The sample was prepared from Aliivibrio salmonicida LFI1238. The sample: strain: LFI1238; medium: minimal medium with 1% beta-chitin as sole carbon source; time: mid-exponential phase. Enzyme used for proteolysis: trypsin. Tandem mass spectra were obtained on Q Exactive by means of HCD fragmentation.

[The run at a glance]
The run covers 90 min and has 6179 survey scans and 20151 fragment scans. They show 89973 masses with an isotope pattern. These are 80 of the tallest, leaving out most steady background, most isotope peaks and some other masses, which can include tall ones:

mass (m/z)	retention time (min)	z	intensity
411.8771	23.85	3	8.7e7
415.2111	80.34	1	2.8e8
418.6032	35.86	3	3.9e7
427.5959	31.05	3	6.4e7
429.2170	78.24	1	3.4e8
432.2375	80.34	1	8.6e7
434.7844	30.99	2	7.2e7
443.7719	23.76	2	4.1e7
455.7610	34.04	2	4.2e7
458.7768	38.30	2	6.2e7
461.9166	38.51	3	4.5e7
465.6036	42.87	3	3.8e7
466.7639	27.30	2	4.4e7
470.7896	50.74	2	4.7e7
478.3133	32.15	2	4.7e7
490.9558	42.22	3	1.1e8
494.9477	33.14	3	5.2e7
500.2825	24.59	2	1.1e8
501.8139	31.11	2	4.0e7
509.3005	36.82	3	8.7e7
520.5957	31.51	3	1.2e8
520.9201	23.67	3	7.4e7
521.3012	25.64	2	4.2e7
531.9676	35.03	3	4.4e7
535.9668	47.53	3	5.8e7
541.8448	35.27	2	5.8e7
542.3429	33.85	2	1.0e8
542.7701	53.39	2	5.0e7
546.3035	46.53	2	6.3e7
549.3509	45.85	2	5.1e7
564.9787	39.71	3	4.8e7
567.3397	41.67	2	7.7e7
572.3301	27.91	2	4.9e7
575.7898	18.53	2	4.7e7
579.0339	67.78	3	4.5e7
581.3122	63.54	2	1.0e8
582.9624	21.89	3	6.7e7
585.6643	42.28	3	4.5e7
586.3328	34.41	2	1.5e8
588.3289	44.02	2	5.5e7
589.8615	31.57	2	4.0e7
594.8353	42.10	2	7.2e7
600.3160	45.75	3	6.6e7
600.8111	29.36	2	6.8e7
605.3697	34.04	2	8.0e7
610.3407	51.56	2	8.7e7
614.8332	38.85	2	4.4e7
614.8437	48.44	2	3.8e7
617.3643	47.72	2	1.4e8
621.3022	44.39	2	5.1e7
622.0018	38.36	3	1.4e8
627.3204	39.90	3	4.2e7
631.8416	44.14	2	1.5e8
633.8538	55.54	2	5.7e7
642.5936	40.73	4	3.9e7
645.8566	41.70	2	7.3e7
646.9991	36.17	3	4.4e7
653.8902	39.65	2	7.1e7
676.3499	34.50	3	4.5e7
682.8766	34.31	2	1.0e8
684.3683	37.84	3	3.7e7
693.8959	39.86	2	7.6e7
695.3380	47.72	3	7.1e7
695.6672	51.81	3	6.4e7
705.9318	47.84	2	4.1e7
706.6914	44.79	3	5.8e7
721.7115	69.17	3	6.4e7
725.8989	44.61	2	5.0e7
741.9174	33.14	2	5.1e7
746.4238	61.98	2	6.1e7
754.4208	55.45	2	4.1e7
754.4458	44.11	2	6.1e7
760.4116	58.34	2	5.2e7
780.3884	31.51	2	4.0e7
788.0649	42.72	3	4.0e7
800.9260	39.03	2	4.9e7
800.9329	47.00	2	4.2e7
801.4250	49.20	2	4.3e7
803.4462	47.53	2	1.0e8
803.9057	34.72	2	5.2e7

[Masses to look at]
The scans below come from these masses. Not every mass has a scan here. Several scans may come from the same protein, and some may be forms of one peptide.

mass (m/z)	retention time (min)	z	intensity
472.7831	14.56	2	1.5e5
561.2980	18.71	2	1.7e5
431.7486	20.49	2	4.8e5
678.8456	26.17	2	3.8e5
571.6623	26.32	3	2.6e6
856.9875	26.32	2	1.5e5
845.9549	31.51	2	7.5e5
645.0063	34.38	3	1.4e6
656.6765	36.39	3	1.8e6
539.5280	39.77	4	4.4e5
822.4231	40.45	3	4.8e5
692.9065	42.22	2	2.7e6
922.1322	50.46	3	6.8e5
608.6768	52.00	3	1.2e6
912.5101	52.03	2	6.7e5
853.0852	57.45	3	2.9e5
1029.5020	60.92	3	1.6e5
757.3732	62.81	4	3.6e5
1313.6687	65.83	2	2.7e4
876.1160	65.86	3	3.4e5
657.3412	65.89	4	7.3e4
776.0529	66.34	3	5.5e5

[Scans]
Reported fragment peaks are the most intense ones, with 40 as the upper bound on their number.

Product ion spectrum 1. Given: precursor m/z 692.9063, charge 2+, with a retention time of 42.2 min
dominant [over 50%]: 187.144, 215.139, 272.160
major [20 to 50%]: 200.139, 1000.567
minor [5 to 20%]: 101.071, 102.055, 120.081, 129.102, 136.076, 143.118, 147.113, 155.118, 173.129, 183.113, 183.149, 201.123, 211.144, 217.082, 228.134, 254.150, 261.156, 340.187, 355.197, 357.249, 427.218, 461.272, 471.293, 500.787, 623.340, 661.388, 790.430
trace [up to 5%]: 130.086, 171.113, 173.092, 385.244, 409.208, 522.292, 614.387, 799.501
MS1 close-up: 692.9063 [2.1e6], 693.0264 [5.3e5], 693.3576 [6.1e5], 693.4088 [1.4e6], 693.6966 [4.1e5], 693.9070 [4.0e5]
Possible sequences: {"TLGLPIESITVNK": "very high"}
Protein: Exported pepdidase, putative zinc protease (VSAL_I0642, B6EGB2)
Identified fragments: 102.055 = imm E, 129.102 = y1-18, 130.086 = y1-17, 143.118 = int LG-28, 147.113 = y1, 171.113 = int LG, 173.129 = int SI-28, 183.113 = int SI-18, 183.149 = int LP-28, 187.144 = a2, 201.123 = int SI, 211.144 = int LP, 215.139 = b2, 217.082 = int ES, 254.150 = b3-18, 261.156 = y2, 272.160 = b3, 340.187 = int PIE, 357.249 = a4, 385.244 = b4, 427.218 = int PIES, 461.272 = y4, 500.787 = y9(2+), 661.388 = y6, 790.430 = y7, 1000.567 = y9

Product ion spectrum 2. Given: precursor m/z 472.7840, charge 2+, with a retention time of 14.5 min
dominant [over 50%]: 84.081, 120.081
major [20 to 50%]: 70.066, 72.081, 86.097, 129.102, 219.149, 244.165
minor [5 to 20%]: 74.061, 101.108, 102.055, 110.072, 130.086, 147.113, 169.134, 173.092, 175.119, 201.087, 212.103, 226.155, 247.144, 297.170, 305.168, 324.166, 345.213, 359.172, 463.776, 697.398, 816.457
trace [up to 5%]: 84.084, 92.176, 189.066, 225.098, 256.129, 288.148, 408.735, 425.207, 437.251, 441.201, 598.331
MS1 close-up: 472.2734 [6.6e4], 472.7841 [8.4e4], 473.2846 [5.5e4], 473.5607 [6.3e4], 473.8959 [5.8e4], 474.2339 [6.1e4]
Possible sequences: {"KPNFITPK": "very high"}
Protein: Exported pepdidase, putative zinc protease (VSAL_I0642, B6EGB2)
Identified fragments: 70.066 = imm P, 74.061 = imm T, 84.081 = imm K-17, 86.097 = imm L/I, 101.108 = a1, 120.081 = imm F, 129.102 = y1-18, 130.086 = y1-17, 147.113 = y1, 226.155 = b2, 244.165 = y2, 345.213 = y3, 359.172 = int PNF, 408.735 = y7(2+), 463.776 = precursor-18(2+), 816.457 = y7

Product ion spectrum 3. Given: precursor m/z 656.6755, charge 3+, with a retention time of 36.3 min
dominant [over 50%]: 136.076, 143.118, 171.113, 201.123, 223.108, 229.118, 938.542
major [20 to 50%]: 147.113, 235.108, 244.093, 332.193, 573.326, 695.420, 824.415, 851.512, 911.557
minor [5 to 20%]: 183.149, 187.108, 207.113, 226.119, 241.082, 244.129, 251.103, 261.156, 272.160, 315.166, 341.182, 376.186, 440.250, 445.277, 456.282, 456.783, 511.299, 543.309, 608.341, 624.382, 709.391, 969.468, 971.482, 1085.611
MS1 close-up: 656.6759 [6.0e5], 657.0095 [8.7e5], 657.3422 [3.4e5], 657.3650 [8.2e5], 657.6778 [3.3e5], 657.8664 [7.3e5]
Possible sequences: {"AVTPDKVSQAFDTYIANK": "very high"}
Protein: Exported pepdidase, putative zinc protease (VSAL_I0642, B6EGB2)
Identified fragments: 136.076 = imm Y, 143.118 = a2, 147.113 = y1, 171.113 = b2, 244.129 = y2-17, 261.156 = y2, 272.160 = b3, 315.166 = y3-17, 332.193 = y3, 341.182 = int PDK, 440.250 = int PDKV, 445.277 = y4, 608.341 = y5, 709.391 = y6, 824.415 = y7, 971.482 = y8

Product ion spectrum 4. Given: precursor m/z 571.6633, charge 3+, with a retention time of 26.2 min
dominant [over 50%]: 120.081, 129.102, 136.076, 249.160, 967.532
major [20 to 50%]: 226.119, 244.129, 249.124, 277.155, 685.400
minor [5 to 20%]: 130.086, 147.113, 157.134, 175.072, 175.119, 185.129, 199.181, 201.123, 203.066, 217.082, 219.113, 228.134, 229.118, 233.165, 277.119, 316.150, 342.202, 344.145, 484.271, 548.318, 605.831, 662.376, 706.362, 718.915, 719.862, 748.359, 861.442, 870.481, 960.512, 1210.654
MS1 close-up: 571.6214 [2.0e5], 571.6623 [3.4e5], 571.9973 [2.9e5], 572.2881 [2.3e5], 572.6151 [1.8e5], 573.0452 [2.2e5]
Possible sequences: {"IYLIDKPNAPQSVVR": "very high"}
Protein: Exported pepdidase, putative zinc protease (VSAL_I0642, B6EGB2)
Identified fragments: 136.076 = imm Y, 175.119 = y1, 201.123 = int ID-28, 226.119 = int PQ, 229.118 = int ID, 244.129 = int DK, 249.160 = a2, 277.155 = b2, 342.202 = int LID, 484.271 = y9(2+), 548.318 = y10(2+), 605.831 = y11(2+), 662.376 = y12(2+), 685.400 = y6, 718.915 = y13(2+), 870.481 = y8, 967.532 = y9, 1210.654 = y11

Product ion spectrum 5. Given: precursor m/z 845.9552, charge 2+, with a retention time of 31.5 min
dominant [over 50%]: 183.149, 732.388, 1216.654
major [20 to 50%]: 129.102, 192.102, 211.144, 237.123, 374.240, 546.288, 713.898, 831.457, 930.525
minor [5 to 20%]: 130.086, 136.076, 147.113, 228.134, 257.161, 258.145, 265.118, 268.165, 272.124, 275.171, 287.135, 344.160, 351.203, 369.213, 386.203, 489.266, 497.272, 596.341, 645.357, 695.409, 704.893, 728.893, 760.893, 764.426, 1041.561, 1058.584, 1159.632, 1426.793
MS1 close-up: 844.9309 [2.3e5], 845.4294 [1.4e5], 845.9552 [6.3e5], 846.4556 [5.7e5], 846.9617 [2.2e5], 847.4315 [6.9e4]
Possible sequences: {"YTPIGTQVVSVGDVQK": "very high"}
Protein: Exported pepdidase, putative zinc protease (VSAL_I0642, B6EGB2)
Identified fragments: 129.102 = y1-18, 130.086 = y1-17, 136.076 = imm Y, 147.113 = y1, 183.149 = int PI-28, 211.144 = int PI, 228.134 = int QV, 237.123 = a2, 257.161 = y2-18, 258.145 = y2-17, 265.118 = b2, 268.165 = int PIG, 272.124 = int VGD, 275.171 = y2, 287.135 = int GTQ, 344.160 = b3-18, 369.213 = int TPIG, 374.240 = y3, 386.203 = int GTQV, 489.266 = y4, 497.272 = int PIGTQ, 546.288 = y5, 596.341 = int PIGTQV, 645.357 = y6, 704.893 = y14-18(2+), 713.898 = y14(2+), 732.388 = y7, 764.426 = y15(2+), 831.457 = y8, 930.525 = y9, 1041.561 = y10-17, 1058.584 = y10, 1159.632 = y11, 1216.654 = y12, 1426.793 = y14

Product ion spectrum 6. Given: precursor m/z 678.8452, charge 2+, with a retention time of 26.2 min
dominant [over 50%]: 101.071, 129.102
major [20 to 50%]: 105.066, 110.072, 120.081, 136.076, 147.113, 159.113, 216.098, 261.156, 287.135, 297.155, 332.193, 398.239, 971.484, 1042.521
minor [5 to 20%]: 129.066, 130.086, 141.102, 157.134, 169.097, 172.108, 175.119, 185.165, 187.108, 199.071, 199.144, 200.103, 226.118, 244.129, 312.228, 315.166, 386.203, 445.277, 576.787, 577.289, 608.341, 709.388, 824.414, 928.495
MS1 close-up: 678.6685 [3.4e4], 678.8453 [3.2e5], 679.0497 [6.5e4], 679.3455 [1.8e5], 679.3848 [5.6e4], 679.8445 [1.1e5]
Relative to scan 3, the neutral mass is about 611.33 Da lighter. Shared peaks include scan 3's y1, y2, y3, y4, y5, y6, y7 and y8.
Possible sequences: {"VSQAFDTYIANK": "very high"}
Protein: Exported pepdidase, putative zinc protease (VSAL_I0642, B6EGB2)
Identified fragments: 101.071 = imm Q, 120.081 = imm F, 129.102 = y1-18, 130.086 = y1-17, 136.076 = imm Y, 147.113 = y1, 159.113 = a2, 169.097 = b2-18, 172.108 = int QA-28, 187.108 = b2, 200.103 = int QA, 216.098 = int SQ, 244.129 = y2-17, 261.156 = y2, 287.135 = int SQA, 297.155 = b3-18, 315.166 = b3, 332.193 = y3, 386.203 = b4, 445.277 = y4, 576.787 = y10-18(2+), 577.289 = y10-18(2+)+i, 608.341 = y5, 709.388 = y6, 824.414 = y7, 971.484 = y8, 1042.521 = y9

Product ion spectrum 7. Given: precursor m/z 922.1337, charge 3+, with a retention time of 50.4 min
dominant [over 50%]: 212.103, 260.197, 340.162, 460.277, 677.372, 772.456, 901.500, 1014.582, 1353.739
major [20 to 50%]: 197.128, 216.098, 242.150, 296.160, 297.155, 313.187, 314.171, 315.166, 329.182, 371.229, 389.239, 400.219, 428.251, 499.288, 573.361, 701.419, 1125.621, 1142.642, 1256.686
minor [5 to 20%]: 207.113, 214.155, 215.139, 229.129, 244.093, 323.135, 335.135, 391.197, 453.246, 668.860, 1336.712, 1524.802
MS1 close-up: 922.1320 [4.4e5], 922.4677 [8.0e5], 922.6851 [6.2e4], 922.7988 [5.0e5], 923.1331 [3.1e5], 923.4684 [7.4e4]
Possible sequences: {"VSQLASNETFYGNPNQLEAQLAELK": "very high"}
Protein: Exported pepdidase, putative zinc protease (VSAL_I0642, B6EGB2)
Identified fragments: 212.103 = int NP, 214.155 = int QL-28, 216.098 = int SQ, 242.150 = int QL, 244.093 = int NE, 260.197 = y2, 296.160 = int LEA-18, 297.155 = b3-18, 313.187 = int QLA, 314.171 = int LEA, 315.166 = b3, 329.182 = int SQL, 335.135 = int YGN, 340.162 = int PNQ, 371.229 = y3-18, 389.239 = y3, 400.219 = int SQLA, 428.251 = b4, 453.246 = int PNQL, 460.277 = y4, 499.288 = b5, 573.361 = y5, 668.860 = y12-17(2+), 677.372 = y12(2+), 701.419 = y6, 772.456 = y7, 901.500 = y8, 1014.582 = y9, 1125.621 = y10-17, 1142.642 = y10, 1256.686 = y11, 1336.712 = y12-17, 1353.739 = y12, 1524.802 = y14

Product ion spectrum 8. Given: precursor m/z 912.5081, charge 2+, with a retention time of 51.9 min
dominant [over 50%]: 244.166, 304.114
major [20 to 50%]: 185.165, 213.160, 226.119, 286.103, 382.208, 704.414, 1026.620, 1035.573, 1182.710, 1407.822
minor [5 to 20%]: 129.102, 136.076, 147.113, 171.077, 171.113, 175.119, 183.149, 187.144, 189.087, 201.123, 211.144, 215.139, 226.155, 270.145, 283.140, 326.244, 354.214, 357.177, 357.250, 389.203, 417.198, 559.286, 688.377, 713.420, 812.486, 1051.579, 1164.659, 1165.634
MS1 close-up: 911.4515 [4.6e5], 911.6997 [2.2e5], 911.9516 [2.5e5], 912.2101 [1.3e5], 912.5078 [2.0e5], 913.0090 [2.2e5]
Possible sequences: {"TSDLPQGVTLVEQVLPK": "very high"}
Protein: Exported pepdidase, putative zinc protease (VSAL_I0642, B6EGB2)
Identified fragments: 129.102 = y1-18, 147.113 = y1, 171.077 = b2-18, 183.149 = int LP-28, 185.165 = int LV-28, 187.144 = int TL-28, 189.087 = b2, 201.123 = int VT, 211.144 = int LP, 213.160 = int LV, 215.139 = int TL, 226.119 = int PQ, 226.155 = y2-18, 244.166 = y2, 283.140 = int PQG, 286.103 = b3-18, 304.114 = b3, 357.177 = int VEQ, 357.250 = y3, 382.208 = int PQGV, 389.203 = a4, 417.198 = b4, 704.414 = y13(2+), 713.420 = y6, 812.486 = y7, 1026.620 = y9, 1182.710 = y11, 1407.822 = y13

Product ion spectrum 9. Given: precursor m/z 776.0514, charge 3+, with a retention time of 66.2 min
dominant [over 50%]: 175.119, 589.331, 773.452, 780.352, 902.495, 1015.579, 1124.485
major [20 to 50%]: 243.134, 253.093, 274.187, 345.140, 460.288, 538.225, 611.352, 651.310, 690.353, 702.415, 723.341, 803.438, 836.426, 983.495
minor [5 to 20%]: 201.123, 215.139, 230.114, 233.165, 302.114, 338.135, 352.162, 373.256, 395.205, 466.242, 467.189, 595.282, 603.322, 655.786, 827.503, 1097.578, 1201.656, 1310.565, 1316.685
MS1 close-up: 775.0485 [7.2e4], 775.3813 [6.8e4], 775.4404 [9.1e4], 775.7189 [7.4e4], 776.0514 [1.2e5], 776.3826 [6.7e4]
Possible sequences: {"HDVDALETQDWLEALESVVR isolated at M+1": "very high"}
Protein: Pyruvate dehydrogenase E1 component (aceE, B6ELF6)
Identified fragments: 175.119 = y1, 215.139 = int LE-28, 230.114 = int TQ, 243.134 = int LE, 253.093 = b2, 274.187 = y2, 302.114 = int DW, 345.140 = int TQD, 352.162 = b3, 373.256 = y3, 460.288 = y4, 467.189 = b4, 538.225 = b5, 589.331 = y5, 651.310 = b6, 655.786 = b11(2+), 702.415 = y6, 773.452 = y7, 780.352 = b7, 902.495 = y8, 1015.579 = y9, 1124.485 = b10, 1201.656 = y10, 1310.565 = b11, 1316.685 = y11

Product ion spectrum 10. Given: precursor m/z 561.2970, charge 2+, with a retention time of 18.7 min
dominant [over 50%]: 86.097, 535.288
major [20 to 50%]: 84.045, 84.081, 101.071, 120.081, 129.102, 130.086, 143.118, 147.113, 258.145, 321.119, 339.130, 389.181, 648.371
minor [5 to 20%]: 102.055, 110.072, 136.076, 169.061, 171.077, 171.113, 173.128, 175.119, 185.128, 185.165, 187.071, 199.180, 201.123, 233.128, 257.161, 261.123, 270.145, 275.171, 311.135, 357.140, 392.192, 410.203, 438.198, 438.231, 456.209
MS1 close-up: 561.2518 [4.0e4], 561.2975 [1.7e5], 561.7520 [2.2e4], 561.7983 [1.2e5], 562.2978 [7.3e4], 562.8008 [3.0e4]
Possible sequences: {"EGSTVIPYQK": "very high"}
Protein: Exported pepdidase, putative zinc protease (VSAL_I0642, B6EGB2)
Identified fragments: 84.045 = imm E-18, 84.081 = imm K-17, 86.097 = imm L/I, 101.071 = imm Q, 102.055 = a1, 129.102 = y1-18, 130.086 = y1-17, 136.076 = imm Y, 147.113 = y1, 169.061 = b2-18, 173.128 = int TV-28, 187.071 = b2, 201.123 = int TV, 233.128 = int PY-28, 257.161 = y2-18, 258.145 = y2-17, 261.123 = int PY, 275.171 = y2, 357.140 = b4-18, 389.181 = int PYQ, 438.231 = y3, 456.209 = b5-18, 535.288 = y4, 648.371 = y5

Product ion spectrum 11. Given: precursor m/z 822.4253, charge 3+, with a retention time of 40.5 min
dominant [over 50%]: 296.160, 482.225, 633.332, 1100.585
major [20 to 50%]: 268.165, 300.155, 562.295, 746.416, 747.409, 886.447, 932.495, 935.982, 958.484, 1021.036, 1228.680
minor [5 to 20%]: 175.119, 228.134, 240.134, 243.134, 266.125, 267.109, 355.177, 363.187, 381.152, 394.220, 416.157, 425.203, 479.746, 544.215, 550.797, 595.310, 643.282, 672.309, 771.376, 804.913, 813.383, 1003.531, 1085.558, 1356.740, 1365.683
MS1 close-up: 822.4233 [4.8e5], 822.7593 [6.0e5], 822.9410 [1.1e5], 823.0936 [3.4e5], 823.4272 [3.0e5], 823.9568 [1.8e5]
Possible sequences: {"(pyro)-QAIEGLVYDHQKPAWLASQATR": "very high"}
Protein: Exported pepdidase, putative zinc protease (VSAL_I0642, B6EGB2)
Identified fragments: 175.119 = y1, 243.134 = int IE, 266.125 = int HQ, 268.165 = a3, 296.160 = b3, 300.155 = int IEG, 355.177 = int PAW, 381.152 = int DHQ, 394.220 = int HQK, 416.157 = int YDH, 425.203 = b4, 482.225 = b5, 544.215 = int YDHQ, 550.797 = y10(2+), 562.295 = y5, 595.310 = b6, 633.332 = y6, 746.416 = y7, 747.409 = y13(2+), 804.913 = y14(2+), 886.447 = y15(2+), 932.495 = y8, 935.982 = y16(2+), 1003.531 = y9, 1021.036 = y18(2+), 1085.558 = y19(2+), 1100.585 = y10, 1228.680 = y11, 1356.740 = y12, 1365.683 = b12

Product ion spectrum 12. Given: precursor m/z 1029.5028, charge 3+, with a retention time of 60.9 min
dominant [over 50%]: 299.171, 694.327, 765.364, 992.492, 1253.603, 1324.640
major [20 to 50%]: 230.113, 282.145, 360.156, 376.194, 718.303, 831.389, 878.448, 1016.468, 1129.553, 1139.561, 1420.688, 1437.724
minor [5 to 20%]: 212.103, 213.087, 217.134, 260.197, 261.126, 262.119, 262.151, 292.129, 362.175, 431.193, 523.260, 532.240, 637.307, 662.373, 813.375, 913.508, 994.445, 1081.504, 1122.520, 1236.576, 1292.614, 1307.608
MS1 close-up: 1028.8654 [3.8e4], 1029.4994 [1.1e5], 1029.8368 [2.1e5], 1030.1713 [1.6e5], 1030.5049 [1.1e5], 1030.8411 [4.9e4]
Possible sequences: {"QGIPFDATGELYQTQLANFNLAGNFNSR": "very high"}
Protein: Exported pepdidase, putative zinc protease (VSAL_I0642, B6EGB2)
Identified fragments: 212.103 = int QT-18, 230.113 = int QT, 262.119 = int NF, 262.151 = y2, 282.145 = b3-17, 292.129 = int YQ, 299.171 = b3, 360.156 = int PFD, 376.194 = y3, 431.193 = int PFDA, 523.260 = y4, 532.240 = int PFDAT, 637.307 = y5, 694.327 = y6, 765.364 = y7, 813.375 = b8-17, 878.448 = y8, 992.492 = y9, 1016.468 = b10, 1129.553 = b11, 1139.561 = y10, 1236.576 = y11-17, 1253.603 = y11, 1292.614 = b12, 1307.608 = y12-17, 1324.640 = y12, 1437.724 = y13

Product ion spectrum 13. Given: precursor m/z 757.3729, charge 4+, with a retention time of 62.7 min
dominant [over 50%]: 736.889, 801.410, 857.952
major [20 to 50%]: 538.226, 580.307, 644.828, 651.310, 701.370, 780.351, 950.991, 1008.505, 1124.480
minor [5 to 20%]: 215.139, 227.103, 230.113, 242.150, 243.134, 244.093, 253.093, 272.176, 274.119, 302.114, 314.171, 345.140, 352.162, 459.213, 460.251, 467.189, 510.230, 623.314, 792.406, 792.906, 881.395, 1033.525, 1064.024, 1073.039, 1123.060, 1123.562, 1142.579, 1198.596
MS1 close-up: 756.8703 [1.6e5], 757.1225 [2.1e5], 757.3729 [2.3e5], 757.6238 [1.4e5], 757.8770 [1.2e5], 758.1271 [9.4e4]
Possible sequences: {"HDVDALETQDWLEALESVVREEGVER isolated at M+2": "very high"}
Protein: Pyruvate dehydrogenase E1 component (aceE, B6ELF6)
Identified fragments: 215.139 = int LE-28, 230.113 = int TQ, 243.134 = int LE, 244.093 = int QD, 253.093 = b2, 274.119 = int DW-28, 302.114 = int DW, 314.171 = int ALE, 345.140 = int TQD, 352.162 = b3, 460.251 = y4, 467.189 = b4, 510.230 = a5, 538.226 = b5, 580.307 = y10(2+), 623.314 = a6, 644.828 = y11(2+), 651.310 = b6, 701.370 = y12(2+), 736.889 = y13(2+), 780.351 = b7, 792.406 = y14-18(2+), 792.906 = y14-18(2+)+i, 801.410 = y14(2+), 857.952 = y15(2+), 881.395 = b8, 950.991 = y16(2+), 1008.505 = y17(2+), 1064.024 = y18-17(2+), 1123.060 = y19(2+), 1123.562 = y19(2+)+i, 1124.480 = b10, 1142.579 = y10-17

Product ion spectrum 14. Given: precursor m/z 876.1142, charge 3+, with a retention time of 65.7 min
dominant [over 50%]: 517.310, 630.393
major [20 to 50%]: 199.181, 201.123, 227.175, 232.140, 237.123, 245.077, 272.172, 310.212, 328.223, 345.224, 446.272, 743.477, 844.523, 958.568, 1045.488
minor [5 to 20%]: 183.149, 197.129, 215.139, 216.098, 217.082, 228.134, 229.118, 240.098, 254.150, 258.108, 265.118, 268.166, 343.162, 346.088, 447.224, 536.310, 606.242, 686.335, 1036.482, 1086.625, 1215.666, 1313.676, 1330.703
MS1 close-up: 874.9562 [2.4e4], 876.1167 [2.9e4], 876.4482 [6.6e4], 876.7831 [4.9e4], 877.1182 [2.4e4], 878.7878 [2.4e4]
Possible sequences: {"ILTYSLDDDFIDEQNTLIATLGR": "very high"}
Protein: Exported pepdidase, putative zinc protease (VSAL_I0642, B6EGB2)
Identified fragments: 197.129 = int LT-18, 199.181 = a2, 201.123 = int SL, 215.139 = int LT, 216.098 = int NT, 217.082 = int DE-28, 227.175 = b2, 229.118 = int LD, 232.140 = y2, 237.123 = int TY-28, 240.098 = int EQ-18, 245.077 = int DE, 258.108 = int EQ, 265.118 = int TY, 310.212 = b3-18, 328.223 = b3, 345.224 = y3, 346.088 = int DDD, 446.272 = y4, 517.310 = y5, 630.393 = y6, 743.477 = y7, 844.523 = y8, 958.568 = y9, 1036.482 = b9, 1086.625 = y10, 1215.666 = y11, 1313.676 = y12-17, 1330.703 = y12

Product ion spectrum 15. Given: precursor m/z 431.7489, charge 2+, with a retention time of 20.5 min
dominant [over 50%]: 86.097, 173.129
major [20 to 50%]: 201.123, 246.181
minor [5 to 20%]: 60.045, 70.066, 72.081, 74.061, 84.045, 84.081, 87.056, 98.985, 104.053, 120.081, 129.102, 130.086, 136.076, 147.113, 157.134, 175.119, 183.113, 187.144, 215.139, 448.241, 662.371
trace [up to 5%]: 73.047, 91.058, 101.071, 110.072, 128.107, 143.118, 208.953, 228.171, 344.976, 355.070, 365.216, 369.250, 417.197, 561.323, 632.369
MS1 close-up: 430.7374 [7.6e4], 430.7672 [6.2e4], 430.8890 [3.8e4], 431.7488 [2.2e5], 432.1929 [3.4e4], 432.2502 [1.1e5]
Possible sequences: {"SLTLSDVK": "very high"}
Protein: Exported pepdidase, putative zinc protease (VSAL_I0642, B6EGB2)
Identified fragments: 60.045 = a1, 72.081 = imm V, 74.061 = imm T, 84.081 = imm K-17, 86.097 = imm L/I, 129.102 = y1-18, 130.086 = y1-17, 147.113 = y1, 173.129 = a2, 183.113 = b2-18, 187.144 = int LT-28, 201.123 = b2, 215.139 = int LT, 228.171 = y2-18, 246.181 = y2, 417.197 = int TLSD, 448.241 = y4, 561.323 = y5, 662.371 = y6

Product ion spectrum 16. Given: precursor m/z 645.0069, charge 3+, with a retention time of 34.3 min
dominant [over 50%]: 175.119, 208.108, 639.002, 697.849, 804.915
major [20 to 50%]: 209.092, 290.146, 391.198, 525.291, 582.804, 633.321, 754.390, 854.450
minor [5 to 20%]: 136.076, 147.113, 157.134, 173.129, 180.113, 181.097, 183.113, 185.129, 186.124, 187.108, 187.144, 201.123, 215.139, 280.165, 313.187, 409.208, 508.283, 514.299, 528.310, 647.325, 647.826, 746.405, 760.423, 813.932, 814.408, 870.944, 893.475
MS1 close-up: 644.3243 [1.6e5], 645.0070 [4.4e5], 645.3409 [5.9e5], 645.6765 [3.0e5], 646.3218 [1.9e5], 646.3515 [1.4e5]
Possible sequences: {"QPVTLTEDRFITLEDR": "very high"}
Protein: Exported pepdidase, putative zinc protease (VSAL_I0642, B6EGB2)
Identified fragments: 173.129 = int VT-28, 175.119 = y1, 183.113 = int VT-18, 187.144 = int TL-28, 201.123 = int VT, 208.108 = b2-18, 209.092 = b2-17, 215.139 = int TL, 290.146 = y2, 409.208 = b4-17, 525.291 = y8(2+), 582.804 = y9(2+), 633.321 = y5, 639.002 = precursor-18(3+), 647.325 = y10(2+), 647.826 = y10(2+)+i, 697.849 = y11(2+), 746.405 = y6, 754.390 = y12(2+), 804.915 = y13(2+), 854.450 = y14(2+), 870.944 = b15-18(2+), 893.475 = y7

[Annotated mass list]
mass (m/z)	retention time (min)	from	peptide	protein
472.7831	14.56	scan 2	KPNFITPK	Exported pepdidase, putative zinc protease (B6EGB2)
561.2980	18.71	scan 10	EGSTVIPYQK	Exported pepdidase, putative zinc protease (B6EGB2)
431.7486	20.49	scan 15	SLTLSDVK	Exported pepdidase, putative zinc protease (B6EGB2)
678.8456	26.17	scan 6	VSQAFDTYIANK	Exported pepdidase, putative zinc protease (B6EGB2)
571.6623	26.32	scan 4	IYLIDKPNAPQSVVR	Exported pepdidase, putative zinc protease (B6EGB2)
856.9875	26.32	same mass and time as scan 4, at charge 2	IYLIDKPNAPQSVVR	Exported pepdidase, putative zinc protease (B6EGB2)
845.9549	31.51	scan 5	YTPIGTQVVSVGDVQK	Exported pepdidase, putative zinc protease (B6EGB2)
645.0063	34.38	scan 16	QPVTLTEDRFITLEDR	Exported pepdidase, putative zinc protease (B6EGB2)
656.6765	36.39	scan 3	AVTPDKVSQAFDTYIANK	Exported pepdidase, putative zinc protease (B6EGB2)
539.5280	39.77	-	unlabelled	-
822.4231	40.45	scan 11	(pyro)-QAIEGLVYDHQKPAWLASQATR	Exported pepdidase, putative zinc protease (B6EGB2)
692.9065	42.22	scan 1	TLGLPIESITVNK	Exported pepdidase, putative zinc protease (B6EGB2)
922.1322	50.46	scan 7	VSQLASNETFYGNPNQLEAQLAELK	Exported pepdidase, putative zinc protease (B6EGB2)
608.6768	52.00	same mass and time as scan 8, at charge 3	TSDLPQGVTLVEQVLPK	Exported pepdidase, putative zinc protease (B6EGB2)
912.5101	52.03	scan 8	TSDLPQGVTLVEQVLPK	Exported pepdidase, putative zinc protease (B6EGB2)
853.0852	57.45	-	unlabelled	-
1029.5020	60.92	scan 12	QGIPFDATGELYQTQLANFNLAGNFNSR	Exported pepdidase, putative zinc protease (B6EGB2)
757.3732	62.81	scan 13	HDVDALETQDWLEALESVVREEGVER isolated at M+2	aceE
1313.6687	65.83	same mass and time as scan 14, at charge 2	ILTYSLDDDFIDEQNTLIATLGR	Exported pepdidase, putative zinc protease (B6EGB2)
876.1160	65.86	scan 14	ILTYSLDDDFIDEQNTLIATLGR	Exported pepdidase, putative zinc protease (B6EGB2)
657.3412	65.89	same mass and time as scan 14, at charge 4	ILTYSLDDDFIDEQNTLIATLGR	Exported pepdidase, putative zinc protease (B6EGB2)
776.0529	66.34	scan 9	HDVDALETQDWLEALESVVR isolated at M+1	aceE

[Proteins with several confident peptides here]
- Scans 1, 2, 3, 4, 5, 6, 7, 8, 10, 11, 12, 14, 15 and 16: 14 peptides of Exported pepdidase, putative zinc protease (VSAL_I0642, B6EGB2). These scans cover residues 26-52, 272-287, 411-453, 472-479, 641-662, 684-691, 698-713, 747-761, 765-792, 883-905 and 938-950 of its 950 residues.
- Scans 9 and 13: 2 peptides of Pyruvate dehydrogenase E1 component (aceE, B6ELF6). These scans cover residues 6-31 of its 887 residues.